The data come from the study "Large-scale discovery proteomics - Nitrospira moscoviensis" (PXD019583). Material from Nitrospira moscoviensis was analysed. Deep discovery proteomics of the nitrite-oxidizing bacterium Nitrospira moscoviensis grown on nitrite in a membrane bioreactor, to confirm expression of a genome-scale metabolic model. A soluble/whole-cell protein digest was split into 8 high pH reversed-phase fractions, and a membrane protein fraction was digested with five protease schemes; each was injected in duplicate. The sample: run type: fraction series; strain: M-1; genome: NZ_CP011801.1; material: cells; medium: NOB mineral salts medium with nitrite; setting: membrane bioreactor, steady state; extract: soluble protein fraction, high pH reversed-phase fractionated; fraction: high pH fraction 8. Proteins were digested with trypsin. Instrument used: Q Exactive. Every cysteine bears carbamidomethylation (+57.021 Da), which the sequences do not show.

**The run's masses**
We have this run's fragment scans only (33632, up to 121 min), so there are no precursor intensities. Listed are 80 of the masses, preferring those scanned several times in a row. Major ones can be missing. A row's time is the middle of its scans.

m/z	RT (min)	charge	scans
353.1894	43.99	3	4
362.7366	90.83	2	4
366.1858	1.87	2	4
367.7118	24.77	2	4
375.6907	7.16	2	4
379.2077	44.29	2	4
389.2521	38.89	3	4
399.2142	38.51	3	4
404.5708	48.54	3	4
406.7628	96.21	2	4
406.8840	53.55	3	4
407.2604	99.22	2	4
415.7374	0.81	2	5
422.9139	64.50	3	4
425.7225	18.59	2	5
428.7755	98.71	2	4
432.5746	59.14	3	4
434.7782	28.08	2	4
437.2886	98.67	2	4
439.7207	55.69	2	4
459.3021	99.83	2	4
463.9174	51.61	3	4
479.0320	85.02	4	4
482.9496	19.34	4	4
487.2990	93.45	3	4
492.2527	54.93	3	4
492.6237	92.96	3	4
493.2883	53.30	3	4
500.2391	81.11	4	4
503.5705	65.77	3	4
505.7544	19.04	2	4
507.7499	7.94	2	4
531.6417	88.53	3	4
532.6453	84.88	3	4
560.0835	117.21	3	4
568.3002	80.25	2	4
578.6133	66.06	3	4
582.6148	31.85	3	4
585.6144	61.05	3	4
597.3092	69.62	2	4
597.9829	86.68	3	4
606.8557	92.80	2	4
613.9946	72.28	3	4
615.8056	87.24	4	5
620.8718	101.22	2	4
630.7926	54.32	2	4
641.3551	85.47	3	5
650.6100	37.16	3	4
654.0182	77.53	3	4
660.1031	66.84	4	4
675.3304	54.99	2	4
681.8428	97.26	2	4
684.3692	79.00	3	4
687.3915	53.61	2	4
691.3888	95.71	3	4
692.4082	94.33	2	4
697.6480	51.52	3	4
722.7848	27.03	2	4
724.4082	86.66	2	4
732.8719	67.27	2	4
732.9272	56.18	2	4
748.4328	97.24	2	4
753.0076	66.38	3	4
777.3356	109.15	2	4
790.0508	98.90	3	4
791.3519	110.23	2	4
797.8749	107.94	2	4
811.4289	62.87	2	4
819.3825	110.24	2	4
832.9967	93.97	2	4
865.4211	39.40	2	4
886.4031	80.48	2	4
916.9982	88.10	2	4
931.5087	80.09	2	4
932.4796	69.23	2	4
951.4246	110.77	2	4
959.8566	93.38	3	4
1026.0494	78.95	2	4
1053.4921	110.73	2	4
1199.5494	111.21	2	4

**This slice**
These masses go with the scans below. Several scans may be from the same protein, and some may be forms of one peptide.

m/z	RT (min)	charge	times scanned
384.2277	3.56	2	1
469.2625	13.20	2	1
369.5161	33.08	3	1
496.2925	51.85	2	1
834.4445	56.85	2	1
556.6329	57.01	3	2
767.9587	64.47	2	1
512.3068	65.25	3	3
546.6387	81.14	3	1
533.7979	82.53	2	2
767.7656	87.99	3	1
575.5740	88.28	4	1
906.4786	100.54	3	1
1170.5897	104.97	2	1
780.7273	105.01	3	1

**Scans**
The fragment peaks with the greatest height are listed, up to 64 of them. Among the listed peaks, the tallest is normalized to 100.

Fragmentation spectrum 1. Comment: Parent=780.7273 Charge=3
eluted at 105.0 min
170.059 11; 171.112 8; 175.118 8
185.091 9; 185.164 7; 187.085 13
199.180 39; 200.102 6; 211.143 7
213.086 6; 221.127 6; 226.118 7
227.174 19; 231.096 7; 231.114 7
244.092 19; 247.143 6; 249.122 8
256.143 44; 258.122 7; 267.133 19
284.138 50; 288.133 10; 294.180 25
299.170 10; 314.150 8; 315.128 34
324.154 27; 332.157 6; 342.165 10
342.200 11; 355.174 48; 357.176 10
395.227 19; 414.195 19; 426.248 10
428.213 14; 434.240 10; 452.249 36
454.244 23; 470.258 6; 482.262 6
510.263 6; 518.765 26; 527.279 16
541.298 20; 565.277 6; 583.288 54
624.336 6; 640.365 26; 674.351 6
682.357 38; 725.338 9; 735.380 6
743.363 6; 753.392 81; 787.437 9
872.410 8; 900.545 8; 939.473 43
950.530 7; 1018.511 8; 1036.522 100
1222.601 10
Rank 1: LLDQAVFTTEWPWAVMGTFK (99%)
Peaks accounted for: 1036.522 (y(9)+), 753.392 (y(7)+), 583.288 (y(5)+), 284.138 (int(WP)), 355.174 (int(PWA)), 256.143 (int(WP-CO)), 939.473 (y(8)+), 199.180 (a(2)+), 682.357 (y(6)+), 452.249 (y(4)+), 315.128 (int(DQA)), 518.765 (y(9)++), 640.365 (b(6)+), 294.180 (y(2)+), 454.244 (int(PWAV)), 541.298 (b(5)+), 395.227 (y(3)+), 244.092 (int(DQ)), 414.195 (int(DQAV)), 227.174 (b(2)+), 428.213 (int(LDQA)), 342.200 (b(3)+), 299.170 (int(QAV)), 357.176 (int(LDQ)), 434.240 (y(4)-H2O+), 1222.601 (y(10)+), 787.437 (b(7)+), 1018.511 (y(9)-H2O+), 171.112 (int(AV)), 249.122 (int(FT)), 258.122 (int(WA)), 231.114 (int(VM)), 231.096 (int(TE)), 200.102 (int(QA)), 735.380 (y(7)-H2O+), 470.258 (b(4)+), 221.127 (int(FT-CO)), 213.086 (int(TE-H2O)), 247.143 (int(VF)), 565.277 (y(5)-H2O+)

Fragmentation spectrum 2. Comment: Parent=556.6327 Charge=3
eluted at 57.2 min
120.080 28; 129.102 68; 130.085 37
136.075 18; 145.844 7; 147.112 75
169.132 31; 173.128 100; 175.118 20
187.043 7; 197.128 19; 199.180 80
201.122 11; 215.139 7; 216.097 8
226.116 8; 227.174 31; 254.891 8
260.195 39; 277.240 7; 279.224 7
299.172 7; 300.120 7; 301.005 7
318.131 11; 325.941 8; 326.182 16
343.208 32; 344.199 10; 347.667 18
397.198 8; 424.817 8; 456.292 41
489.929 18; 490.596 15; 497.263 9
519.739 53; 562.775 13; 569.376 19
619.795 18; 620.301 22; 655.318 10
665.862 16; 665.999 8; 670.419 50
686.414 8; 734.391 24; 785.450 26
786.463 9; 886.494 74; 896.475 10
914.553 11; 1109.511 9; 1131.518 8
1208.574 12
Rank 1: TVHGLRDDVMNAVLK (99%)
Peaks accounted for: 173.128 (a(2)+), 147.112 (y(1)+), 129.102 (y(1)-H2O+), 260.195 (y(2)+), 130.085 (y(1)-NH3+), 734.391 (y(13)++), 620.301 (b(11)++ M+1), 619.795 (b(11)++), 489.929 (y(13)+++), 665.862 (y(12)++), 562.775 (b(10)++), 201.122 (b(2)+), 655.318 (b(12)++), 497.263 (b(9)++)

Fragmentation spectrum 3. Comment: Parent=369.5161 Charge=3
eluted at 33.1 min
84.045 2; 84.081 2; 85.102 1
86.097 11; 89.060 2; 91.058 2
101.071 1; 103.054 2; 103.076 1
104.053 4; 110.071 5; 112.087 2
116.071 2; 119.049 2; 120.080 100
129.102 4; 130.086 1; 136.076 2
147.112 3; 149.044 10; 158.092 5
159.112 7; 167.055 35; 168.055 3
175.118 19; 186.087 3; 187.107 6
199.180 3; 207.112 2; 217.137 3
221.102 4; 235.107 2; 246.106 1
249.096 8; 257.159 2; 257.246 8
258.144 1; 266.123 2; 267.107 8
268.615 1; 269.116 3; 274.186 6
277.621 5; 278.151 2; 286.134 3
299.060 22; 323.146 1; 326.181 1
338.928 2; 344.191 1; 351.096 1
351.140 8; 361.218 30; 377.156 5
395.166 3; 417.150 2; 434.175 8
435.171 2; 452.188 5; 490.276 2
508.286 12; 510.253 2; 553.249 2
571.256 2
Rank 1: EHQGFFSVR (99%)
Peaks accounted for: 120.080 (imm(F)), 361.218 (y(3)+), 175.118 (y(1)+), 508.286 (y(4)+), 249.096 (b(2)-H2O+), 434.175 (b(4)-H2O+), 267.107 (b(2)+), 159.112 (int(SV-CO)), 187.107 (int(SV)), 274.186 (y(2)+), 377.156 (b(3)-H2O+), 110.071 (imm(H)), 158.092 (y(1)-NH3+), 452.188 (b(4)+), 395.166 (b(3)+), 186.087 (int(QG)), 84.045 (imm(E-H2O)), 235.107 (int(FS)), 490.276 (y(4)-H2O+), 207.112 (int(FS-CO)), 257.159 (y(2)-NH3+), 266.123 (int(HQ)), 112.087 (imm(R-NH3)), 323.146 (int(HQG)), 344.191 (y(3)-NH3+), 101.071 (imm(Q))

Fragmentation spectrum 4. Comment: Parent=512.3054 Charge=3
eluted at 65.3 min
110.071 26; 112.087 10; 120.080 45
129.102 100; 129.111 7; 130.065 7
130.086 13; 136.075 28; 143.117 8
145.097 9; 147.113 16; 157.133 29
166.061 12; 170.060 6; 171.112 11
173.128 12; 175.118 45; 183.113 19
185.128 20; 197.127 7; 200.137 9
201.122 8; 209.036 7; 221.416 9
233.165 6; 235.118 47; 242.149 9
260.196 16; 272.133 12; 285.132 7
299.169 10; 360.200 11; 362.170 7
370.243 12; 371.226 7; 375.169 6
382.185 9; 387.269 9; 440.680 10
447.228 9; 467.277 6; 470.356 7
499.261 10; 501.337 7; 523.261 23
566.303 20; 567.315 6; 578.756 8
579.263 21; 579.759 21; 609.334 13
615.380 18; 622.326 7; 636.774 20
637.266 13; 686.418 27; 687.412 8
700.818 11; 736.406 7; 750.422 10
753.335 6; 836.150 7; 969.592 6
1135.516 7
Rank 1: LAPHFIAVANIQLK (99%)
Peaks accounted for: 129.102 (y(1)-H2O+), 120.080 (imm(F)), 157.133 (a(2)+), 686.418 (y(6)+), 110.071 (imm(H)), 566.303 (b(5)+), 185.128 (b(2)+), 615.380 (y(5)+), 260.196 (y(2)+), 147.113 (y(1)+), 130.086 (y(1)-NH3+), 370.243 (y(3)-H2O+), 750.422 (b(7)+), 299.169 (int(ANI)), 242.149 (int(AVA)), 382.185 (int(PHF)), 371.226 (y(3)-NH3+), 501.337 (y(4)+), 969.592 (y(9)+)

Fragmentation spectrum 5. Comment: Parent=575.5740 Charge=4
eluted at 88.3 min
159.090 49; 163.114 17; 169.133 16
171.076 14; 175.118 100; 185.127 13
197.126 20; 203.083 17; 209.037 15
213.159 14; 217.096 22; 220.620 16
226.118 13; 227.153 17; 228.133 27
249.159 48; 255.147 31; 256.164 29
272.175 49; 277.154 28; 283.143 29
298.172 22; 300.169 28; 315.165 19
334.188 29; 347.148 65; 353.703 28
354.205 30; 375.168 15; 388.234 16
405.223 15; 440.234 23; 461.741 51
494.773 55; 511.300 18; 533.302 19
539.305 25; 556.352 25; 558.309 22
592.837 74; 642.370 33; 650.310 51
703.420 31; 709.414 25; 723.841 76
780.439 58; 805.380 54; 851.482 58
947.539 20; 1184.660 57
Rank 1: WLAALFSGAVVPVHAAGLVAGHR (99%)
Peaks accounted for: 175.118 (y(1)+), 592.837 (y(12)++), 851.482 (y(9)+), 780.439 (y(8)+), 1184.660 (y(12)+), 494.773 (y(10)++), 159.090 (imm(W)), 272.175 (a(2)+), 642.370 (y(13)++), 334.188 (int(PVH)), 256.164 (int(LAA)), 300.169 (b(2)+), 228.133 (int(GAV)), 539.305 (y(5)+), 709.414 (y(7)+), 440.234 (y(4)+), 197.126 (int(VP)), 315.165 (int(SGAV)), 533.302 (y(17)+++), 169.133 (int(VP-CO)), 220.620 (y(4)++), 405.223 (int(PVHA)), 213.159 (int(LV)), 185.127 (int(LA))

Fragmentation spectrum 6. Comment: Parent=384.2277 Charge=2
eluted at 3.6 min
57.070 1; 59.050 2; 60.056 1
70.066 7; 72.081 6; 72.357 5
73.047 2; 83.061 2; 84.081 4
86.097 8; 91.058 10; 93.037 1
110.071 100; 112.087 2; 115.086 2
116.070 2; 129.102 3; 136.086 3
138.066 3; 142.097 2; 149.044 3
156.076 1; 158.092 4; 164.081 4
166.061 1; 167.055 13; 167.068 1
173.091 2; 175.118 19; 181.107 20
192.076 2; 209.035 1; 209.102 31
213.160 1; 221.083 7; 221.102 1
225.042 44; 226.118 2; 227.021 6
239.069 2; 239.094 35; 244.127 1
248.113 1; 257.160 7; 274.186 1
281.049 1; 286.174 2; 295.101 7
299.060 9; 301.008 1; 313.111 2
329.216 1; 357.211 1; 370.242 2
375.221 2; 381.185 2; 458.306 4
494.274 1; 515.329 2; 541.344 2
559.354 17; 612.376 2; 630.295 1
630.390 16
Rank 1: HATAIVR (99%)
Peaks accounted for: 110.071 (imm(H)), 209.102 (b(2)+), 181.107 (a(2)+), 175.118 (y(1)+), 559.354 (y(5)+), 630.390 (y(6)+), 86.097 (imm(L/I)), 257.160 (y(2)-NH3+), 72.081 (imm(V)), 158.092 (y(1)-NH3+), 458.306 (y(4)+), 375.221 (parent-H2O++), 286.174 (int(TAI)), 370.242 (y(3)-NH3+), 173.091 (int(AT)), 541.344 (y(5)-H2O+), 381.185 (b(4)+), 226.118 (int(ATA-H2O)), 112.087 (imm(R-NH3)), 612.376 (y(6)-H2O+), 357.211 (int(ATAI)), 274.186 (y(2)+), 244.127 (int(ATA)), 494.274 (b(5)+), 213.160 (int(IV))

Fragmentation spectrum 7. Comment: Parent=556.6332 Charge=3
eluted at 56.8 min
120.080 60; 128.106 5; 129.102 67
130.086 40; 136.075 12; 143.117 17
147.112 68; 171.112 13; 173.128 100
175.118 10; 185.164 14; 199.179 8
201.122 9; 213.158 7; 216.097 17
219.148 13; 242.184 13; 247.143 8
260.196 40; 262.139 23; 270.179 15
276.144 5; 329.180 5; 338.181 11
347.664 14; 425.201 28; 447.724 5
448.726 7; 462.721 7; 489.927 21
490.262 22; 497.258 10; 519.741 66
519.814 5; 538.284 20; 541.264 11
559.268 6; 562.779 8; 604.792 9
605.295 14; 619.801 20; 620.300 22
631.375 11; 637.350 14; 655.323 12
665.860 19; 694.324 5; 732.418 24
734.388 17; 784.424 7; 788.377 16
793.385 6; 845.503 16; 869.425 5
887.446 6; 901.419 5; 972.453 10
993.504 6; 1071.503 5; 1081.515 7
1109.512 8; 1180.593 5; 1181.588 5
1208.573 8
Same precursor as scan 2 and at about the same time. The peaks in common include scan 2's b(10)++, b(11)++, b(12)++, y(1)+, y(2)+, y(12)++, y(13)++ and y(13)+++.
Rank 1: TVHGLRDDVMNAVLK (99%)
Peaks accounted for: 173.128 (a(2)+), 147.112 (y(1)+), 129.102 (y(1)-H2O+), 130.086 (y(1)-NH3+), 260.196 (y(2)+), 620.300 (b(11)++ M+1), 490.262 (y(13)+++ M+1), 489.927 (y(13)+++), 619.801 (b(11)++), 665.860 (y(12)++), 734.388 (y(13)++), 637.350 (y(11)++), 242.184 (y(2)-H2O+), 655.323 (b(12)++), 338.181 (b(3)+), 497.258 (b(9)++), 201.122 (b(2)+), 562.779 (b(10)++), 993.504 (b(9)+), 447.724 (b(8)++)
Probably mixed in: TNIKSEDVFVIYDK (3+, m/z 557.63): 216.097 (b(2)+), 262.139 (y(2)+), 329.180 (b(3)+), 425.201 (y(3)+), 538.284 (y(4)+), 784.424 (y(6)+), 788.377 (b(7)+), 887.446 (b(8)+)

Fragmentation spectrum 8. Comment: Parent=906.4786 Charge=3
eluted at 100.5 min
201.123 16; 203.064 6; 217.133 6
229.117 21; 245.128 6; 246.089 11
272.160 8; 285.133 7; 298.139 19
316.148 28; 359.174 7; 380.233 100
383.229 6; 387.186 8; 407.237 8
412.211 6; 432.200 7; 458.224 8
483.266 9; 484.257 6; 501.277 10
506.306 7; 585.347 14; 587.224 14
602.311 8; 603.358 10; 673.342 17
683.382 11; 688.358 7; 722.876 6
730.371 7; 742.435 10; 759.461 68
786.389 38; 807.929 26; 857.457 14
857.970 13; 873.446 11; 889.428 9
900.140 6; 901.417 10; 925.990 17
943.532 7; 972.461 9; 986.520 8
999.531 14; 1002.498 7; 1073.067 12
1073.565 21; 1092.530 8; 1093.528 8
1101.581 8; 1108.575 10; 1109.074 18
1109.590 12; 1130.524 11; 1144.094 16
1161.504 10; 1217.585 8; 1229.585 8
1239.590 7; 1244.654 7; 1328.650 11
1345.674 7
Rank 1: LDSLAAFFHVGIVPTGSEDPFALRR with an M+2 precursor (99%)
Peaks accounted for: 380.233 (y(6)++), 759.461 (y(6)+), 316.148 (b(3)+), 807.929 (y(15)++), 1073.565 (y(19)++ M+1), 229.117 (b(2)+), 298.139 (b(3)-H2O+), 1109.074 (y(20)++ M+1), 673.342 (y(12)++), 925.990 (y(17)++), 1144.094 (y(21)++), 201.123 (a(2)+), 857.457 (y(16)++), 585.347 (int(PFALR)), 999.531 (y(18)++), 587.224 (int(PTGSED)), 1073.067 (y(19)++), 1328.650 (y(12)-NH3+), 1108.575 (y(20)++), 742.435 (y(6)-NH3+), 387.186 (int(DSLA)), 407.237 (int(HVGI)), 272.160 (int(SLA)), 1345.674 (y(12)+), 432.200 (int(FFH)), 285.133 (int(FH)), 1002.498 (b(9)+), 217.133 (int(PF-CO)), 722.876 (y(13)++), 245.128 (int(PF)), 203.064 (int(DS)), 900.140 (parent-NH3+++)

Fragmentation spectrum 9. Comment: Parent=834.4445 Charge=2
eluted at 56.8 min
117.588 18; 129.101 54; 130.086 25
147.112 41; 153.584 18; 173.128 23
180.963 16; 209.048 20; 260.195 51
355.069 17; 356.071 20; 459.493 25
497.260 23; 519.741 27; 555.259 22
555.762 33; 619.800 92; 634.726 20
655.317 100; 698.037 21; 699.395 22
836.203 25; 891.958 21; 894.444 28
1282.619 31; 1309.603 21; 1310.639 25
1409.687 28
The same neutral mass as scan 2, at another charge and at about the same time. Recurring here: scan 2's b(9)++, b(11)++, b(12)++, y(1)+ and y(2)+.
Rank 1: TVHGLRDDVMNAVLK (90%)
Peaks accounted for: 655.317 (b(12)++), 619.800 (b(11)++), 129.101 (y(1)-H2O+), 260.195 (y(2)+), 147.112 (y(1)+), 894.444 (b(8)+), 130.086 (y(1)-NH3+), 497.260 (b(9)++), 173.128 (a(2)+)

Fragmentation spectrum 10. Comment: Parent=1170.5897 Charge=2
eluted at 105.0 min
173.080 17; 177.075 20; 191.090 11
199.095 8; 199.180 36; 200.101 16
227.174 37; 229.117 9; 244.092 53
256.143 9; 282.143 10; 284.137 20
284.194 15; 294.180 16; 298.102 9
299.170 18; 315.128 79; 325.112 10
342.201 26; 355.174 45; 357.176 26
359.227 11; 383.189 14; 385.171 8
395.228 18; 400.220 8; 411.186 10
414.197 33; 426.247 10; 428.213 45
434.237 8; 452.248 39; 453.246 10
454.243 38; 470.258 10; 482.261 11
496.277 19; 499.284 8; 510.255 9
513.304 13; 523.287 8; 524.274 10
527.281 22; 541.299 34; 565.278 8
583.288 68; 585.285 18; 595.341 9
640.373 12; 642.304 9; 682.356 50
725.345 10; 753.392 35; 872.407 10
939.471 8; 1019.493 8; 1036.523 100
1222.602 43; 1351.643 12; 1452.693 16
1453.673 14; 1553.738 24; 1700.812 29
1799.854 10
Same neutral mass as scan 1, in a different charge state and at about the same time. Recurring here: that scan's y(3)+, y(4)+, y(5)+, y(6)+, y(7)+, y(8)+, y(9)+ and y(10)+.
Rank 1: LLDQAVFTTEWPWAVMGTFK (99%)
Peaks accounted for: 1036.523 (y(9)+), 315.128 (int(DQA)), 583.288 (y(5)+), 244.092 (int(DQ)), 682.356 (y(6)+), 428.213 (int(LDQA)), 355.174 (int(PWA)), 1222.602 (y(10)+), 452.248 (y(4)+), 454.243 (int(PWAV)), 227.174 (b(2)+), 199.180 (a(2)+), 753.392 (y(7)+), 541.299 (b(5)+), 414.197 (int(DQAV)), 1700.812 (y(14)+), 342.201 (b(3)+), 357.176 (int(LDQ)), 1553.738 (y(13)+), 284.137 (int(WP)), 395.228 (y(3)+), 299.170 (int(QAV)), 585.285 (int(PWAVM)), 200.101 (int(QA)), 1452.693 (y(12)+), 294.180 (y(2)+), 513.304 (a(5)+), 1351.643 (y(11)+), 524.274 (b(5)-NH3+), 470.258 (b(4)+), 642.304 (int(PWAVMG)), 256.143 (int(WP-CO)), 229.117 (int(LD)), 523.287 (b(5)-H2O+), 565.278 (y(5)-H2O+), 939.471 (y(8)+), 1019.493 (y(9)-NH3+), 434.237 (y(4)-H2O+)

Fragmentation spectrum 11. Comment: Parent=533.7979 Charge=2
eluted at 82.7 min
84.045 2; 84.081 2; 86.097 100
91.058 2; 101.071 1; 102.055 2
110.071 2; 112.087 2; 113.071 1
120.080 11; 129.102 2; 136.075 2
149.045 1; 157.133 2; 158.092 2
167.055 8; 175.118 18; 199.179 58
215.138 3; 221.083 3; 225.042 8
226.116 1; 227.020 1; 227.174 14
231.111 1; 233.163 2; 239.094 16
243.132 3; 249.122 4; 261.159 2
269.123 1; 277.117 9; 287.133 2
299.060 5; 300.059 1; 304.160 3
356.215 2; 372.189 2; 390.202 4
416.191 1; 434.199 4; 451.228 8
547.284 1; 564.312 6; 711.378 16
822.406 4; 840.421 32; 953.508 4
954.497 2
Rank 1: LIEFLFER (99%)
Peaks accounted for: 86.097 (imm(L/I)), 199.179 (a(2)+), 840.421 (y(6)+), 175.118 (y(1)+), 711.378 (y(5)+), 227.174 (b(2)+), 120.080 (imm(F)), 277.117 (int(EF)), 451.228 (y(3)+), 564.312 (y(4)+), 953.508 (y(7)+), 249.122 (int(EF-CO)), 822.406 (y(6)-H2O+), 390.202 (int(IEF)), 434.199 (y(3)-NH3+), 304.160 (y(2)+), 243.132 (int(IE)), 215.138 (int(IE-CO)), 112.087 (imm(R-NH3)), 261.159 (int(FL)), 287.133 (y(2)-NH3+), 158.092 (y(1)-NH3+), 233.163 (int(FL-CO)), 356.215 (b(3)+), 372.189 (int(IEF-H2O)), 102.055 (imm(E)), 84.045 (imm(E-H2O)), 547.284 (y(4)-NH3+)

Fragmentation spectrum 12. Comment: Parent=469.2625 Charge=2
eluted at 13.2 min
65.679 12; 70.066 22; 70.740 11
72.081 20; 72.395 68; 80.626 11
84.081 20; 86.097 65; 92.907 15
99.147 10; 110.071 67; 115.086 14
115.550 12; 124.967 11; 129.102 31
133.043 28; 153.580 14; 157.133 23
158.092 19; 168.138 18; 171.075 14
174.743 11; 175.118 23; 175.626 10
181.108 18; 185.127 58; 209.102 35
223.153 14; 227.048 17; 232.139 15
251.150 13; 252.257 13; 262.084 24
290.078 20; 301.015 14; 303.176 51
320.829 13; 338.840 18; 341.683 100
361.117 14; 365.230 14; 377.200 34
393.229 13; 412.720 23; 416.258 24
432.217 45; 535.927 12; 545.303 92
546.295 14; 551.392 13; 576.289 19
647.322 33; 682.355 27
Rank 1: LAAHLEAGR (99%)
Peaks accounted for: 341.683 (y(6)++), 545.303 (y(5)+), 110.071 (imm(H)), 86.097 (imm(L/I)), 185.127 (b(2)+), 303.176 (y(3)+), 432.217 (y(4)+), 209.102 (int(AH)), 377.200 (y(7)++), 682.355 (y(6)+), 157.133 (a(2)+), 412.720 (y(8)++), 175.118 (y(1)+), 158.092 (y(1)-NH3+), 181.108 (int(AH-CO)), 232.139 (y(2)+), 223.153 (int(HL-CO)), 251.150 (int(HL))

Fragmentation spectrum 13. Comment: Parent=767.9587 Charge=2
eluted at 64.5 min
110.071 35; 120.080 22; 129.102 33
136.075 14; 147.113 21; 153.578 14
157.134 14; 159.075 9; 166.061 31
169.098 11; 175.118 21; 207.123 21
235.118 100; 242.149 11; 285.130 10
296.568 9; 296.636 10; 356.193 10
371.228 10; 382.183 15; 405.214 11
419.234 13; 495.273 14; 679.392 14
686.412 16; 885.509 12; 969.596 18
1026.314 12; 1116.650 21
Same neutral mass as scan 4, at another charge. Shared peaks include that scan's y(1)+, y(6)+ and y(9)+.
Rank 1: LAPHFIAVANIQLK (90%)
Peaks accounted for: 110.071 (imm(H)), 129.102 (y(1)-H2O+), 120.080 (imm(F)), 147.113 (y(1)+), 1116.650 (y(10)+), 969.596 (y(9)+), 686.412 (y(6)+), 382.183 (int(PHF)), 157.134 (a(2)+), 679.392 (b(6)+), 419.234 (b(4)+), 242.149 (int(AVA)), 371.228 (y(3)-NH3+)

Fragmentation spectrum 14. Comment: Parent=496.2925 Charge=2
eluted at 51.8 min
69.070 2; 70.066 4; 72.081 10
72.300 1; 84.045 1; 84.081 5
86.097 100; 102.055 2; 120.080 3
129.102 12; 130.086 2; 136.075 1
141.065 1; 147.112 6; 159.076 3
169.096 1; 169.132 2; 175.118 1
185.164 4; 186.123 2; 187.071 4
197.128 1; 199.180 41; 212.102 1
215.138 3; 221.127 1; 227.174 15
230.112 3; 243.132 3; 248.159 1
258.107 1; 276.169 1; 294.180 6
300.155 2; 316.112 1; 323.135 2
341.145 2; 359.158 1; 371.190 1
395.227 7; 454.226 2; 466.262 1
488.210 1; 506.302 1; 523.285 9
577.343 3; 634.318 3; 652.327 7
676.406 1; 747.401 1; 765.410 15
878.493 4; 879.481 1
Rank 1: ILLEGATFK (99%)
Peaks accounted for: 86.097 (imm(L/I)), 199.180 (a(2)+), 227.174 (b(2)+), 765.410 (y(7)+), 129.102 (y(1)-H2O+), 523.285 (y(5)+), 395.227 (y(3)+), 652.327 (y(6)+), 294.180 (y(2)+), 147.112 (y(1)+), 84.081 (imm(K-NH3)), 187.071 (int(EG)), 878.493 (y(8)+), 120.080 (imm(F)), 243.132 (int(LE)), 215.138 (int(LE-CO)), 159.076 (int(EG-CO)), 230.112 (int(GAT)), 634.318 (y(6)-H2O+), 102.055 (imm(E)), 130.086 (y(1)-NH3+), 300.155 (int(LEG)), 747.401 (y(7)-H2O+), 371.190 (int(LEGA)), 212.102 (int(GAT-H2O)), 84.045 (imm(E-H2O)), 276.169 (y(2)-H2O+), 258.107 (int(EGA)), 466.262 (y(4)+)

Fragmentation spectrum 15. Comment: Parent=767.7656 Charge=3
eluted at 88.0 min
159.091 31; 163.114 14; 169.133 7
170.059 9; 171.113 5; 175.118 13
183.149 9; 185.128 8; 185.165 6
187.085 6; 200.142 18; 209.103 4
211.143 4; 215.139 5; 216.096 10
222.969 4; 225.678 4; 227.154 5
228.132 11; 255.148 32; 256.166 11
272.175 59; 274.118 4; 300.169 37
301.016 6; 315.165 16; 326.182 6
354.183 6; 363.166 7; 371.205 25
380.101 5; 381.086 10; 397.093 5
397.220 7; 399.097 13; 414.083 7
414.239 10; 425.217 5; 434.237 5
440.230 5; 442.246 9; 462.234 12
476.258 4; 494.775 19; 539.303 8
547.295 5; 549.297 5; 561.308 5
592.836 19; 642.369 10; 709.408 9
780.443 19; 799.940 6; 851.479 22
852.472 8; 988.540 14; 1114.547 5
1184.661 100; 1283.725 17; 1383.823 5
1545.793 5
Rank 1: WLAALFSGAVVPVHAAGLVAGHR with an M+2 precursor (99%)
Peaks accounted for: 1184.661 (y(12)+), 272.175 (a(2)+), 300.169 (b(2)+), 159.091 (imm(W)), 371.205 (b(3)+), 851.479 (y(9)+), 592.836 (y(12)++), 780.443 (y(8)+), 494.775 (y(10)++), 1283.725 (y(13)+), 315.165 (int(SGAV)), 988.540 (y(10)+), 175.118 (y(1)+), 228.132 (int(GAV)), 256.166 (int(LAA)), 642.369 (y(13)++), 216.096 (int(SGA)), 709.408 (y(7)+), 442.246 (b(4)+), 185.128 (int(LA)), 539.303 (y(5)+), 363.166 (int(FSGA)), 171.113 (int(AV)), 440.230 (y(4)+), 209.103 (int(HA)), 476.258 (int(PVHAA))

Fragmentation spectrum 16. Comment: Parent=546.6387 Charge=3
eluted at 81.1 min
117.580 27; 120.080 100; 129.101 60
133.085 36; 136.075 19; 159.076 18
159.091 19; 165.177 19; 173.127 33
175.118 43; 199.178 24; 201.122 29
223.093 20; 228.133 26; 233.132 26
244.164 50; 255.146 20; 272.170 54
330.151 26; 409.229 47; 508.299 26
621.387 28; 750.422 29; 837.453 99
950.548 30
Rank 1: VTM(+15.99)LAGVISELVHPR (99%)
Peaks accounted for: 837.453 (y(7)+), 272.170 (y(2)+), 409.229 (y(3)+), 175.118 (y(1)+), 173.127 (a(2)+), 201.122 (b(2)+), 750.422 (y(6)+), 508.299 (y(4)+), 228.133 (int(AGV)), 330.151 (b(3)-H2O+), 255.146 (y(2)-NH3+)

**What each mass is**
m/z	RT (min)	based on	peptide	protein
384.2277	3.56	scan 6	HATAIVR	glyS
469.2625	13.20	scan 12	LAAHLEAGR	glyS
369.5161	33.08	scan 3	EHQGFFSVR	glyS
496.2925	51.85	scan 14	ILLEGATFK	glyS
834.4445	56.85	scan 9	TVHGLRDDVMNAVLK	glyS
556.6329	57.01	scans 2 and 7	TVHGLRDDVMNAVLK	glyS
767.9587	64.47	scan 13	LAPHFIAVANIQLK	glyS
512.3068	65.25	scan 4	LAPHFIAVANIQLK	glyS
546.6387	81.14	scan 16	VTM(+15.99)LAGVISELVHPR	glyS
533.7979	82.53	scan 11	LIEFLFER	glyS
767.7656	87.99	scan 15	WLAALFSGAVVPVHAAGLVAGHR with an M+2 precursor	glyS
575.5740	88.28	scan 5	WLAALFSGAVVPVHAAGLVAGHR	glyS
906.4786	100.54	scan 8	LDSLAAFFHVGIVPTGSEDPFALRR with an M+2 precursor	glyS
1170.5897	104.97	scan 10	LLDQAVFTTEWPWAVMGTFK	glyS
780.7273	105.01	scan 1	LLDQAVFTTEWPWAVMGTFK	glyS

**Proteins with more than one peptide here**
- Scans 1, 2, 3, 4, 5, 6, 7, 8, 9, 10, 11, 12, 13, 14, 15 and 16: 11 peptides of Glycine--tRNA ligase beta subunit (glyS, A0A0K2GG37). These scans cover residues 193-215, 277-296, 313-321, 328-341, 399-413, 493-533, 565-572, 579-593 and 668-676 of its 736 residues.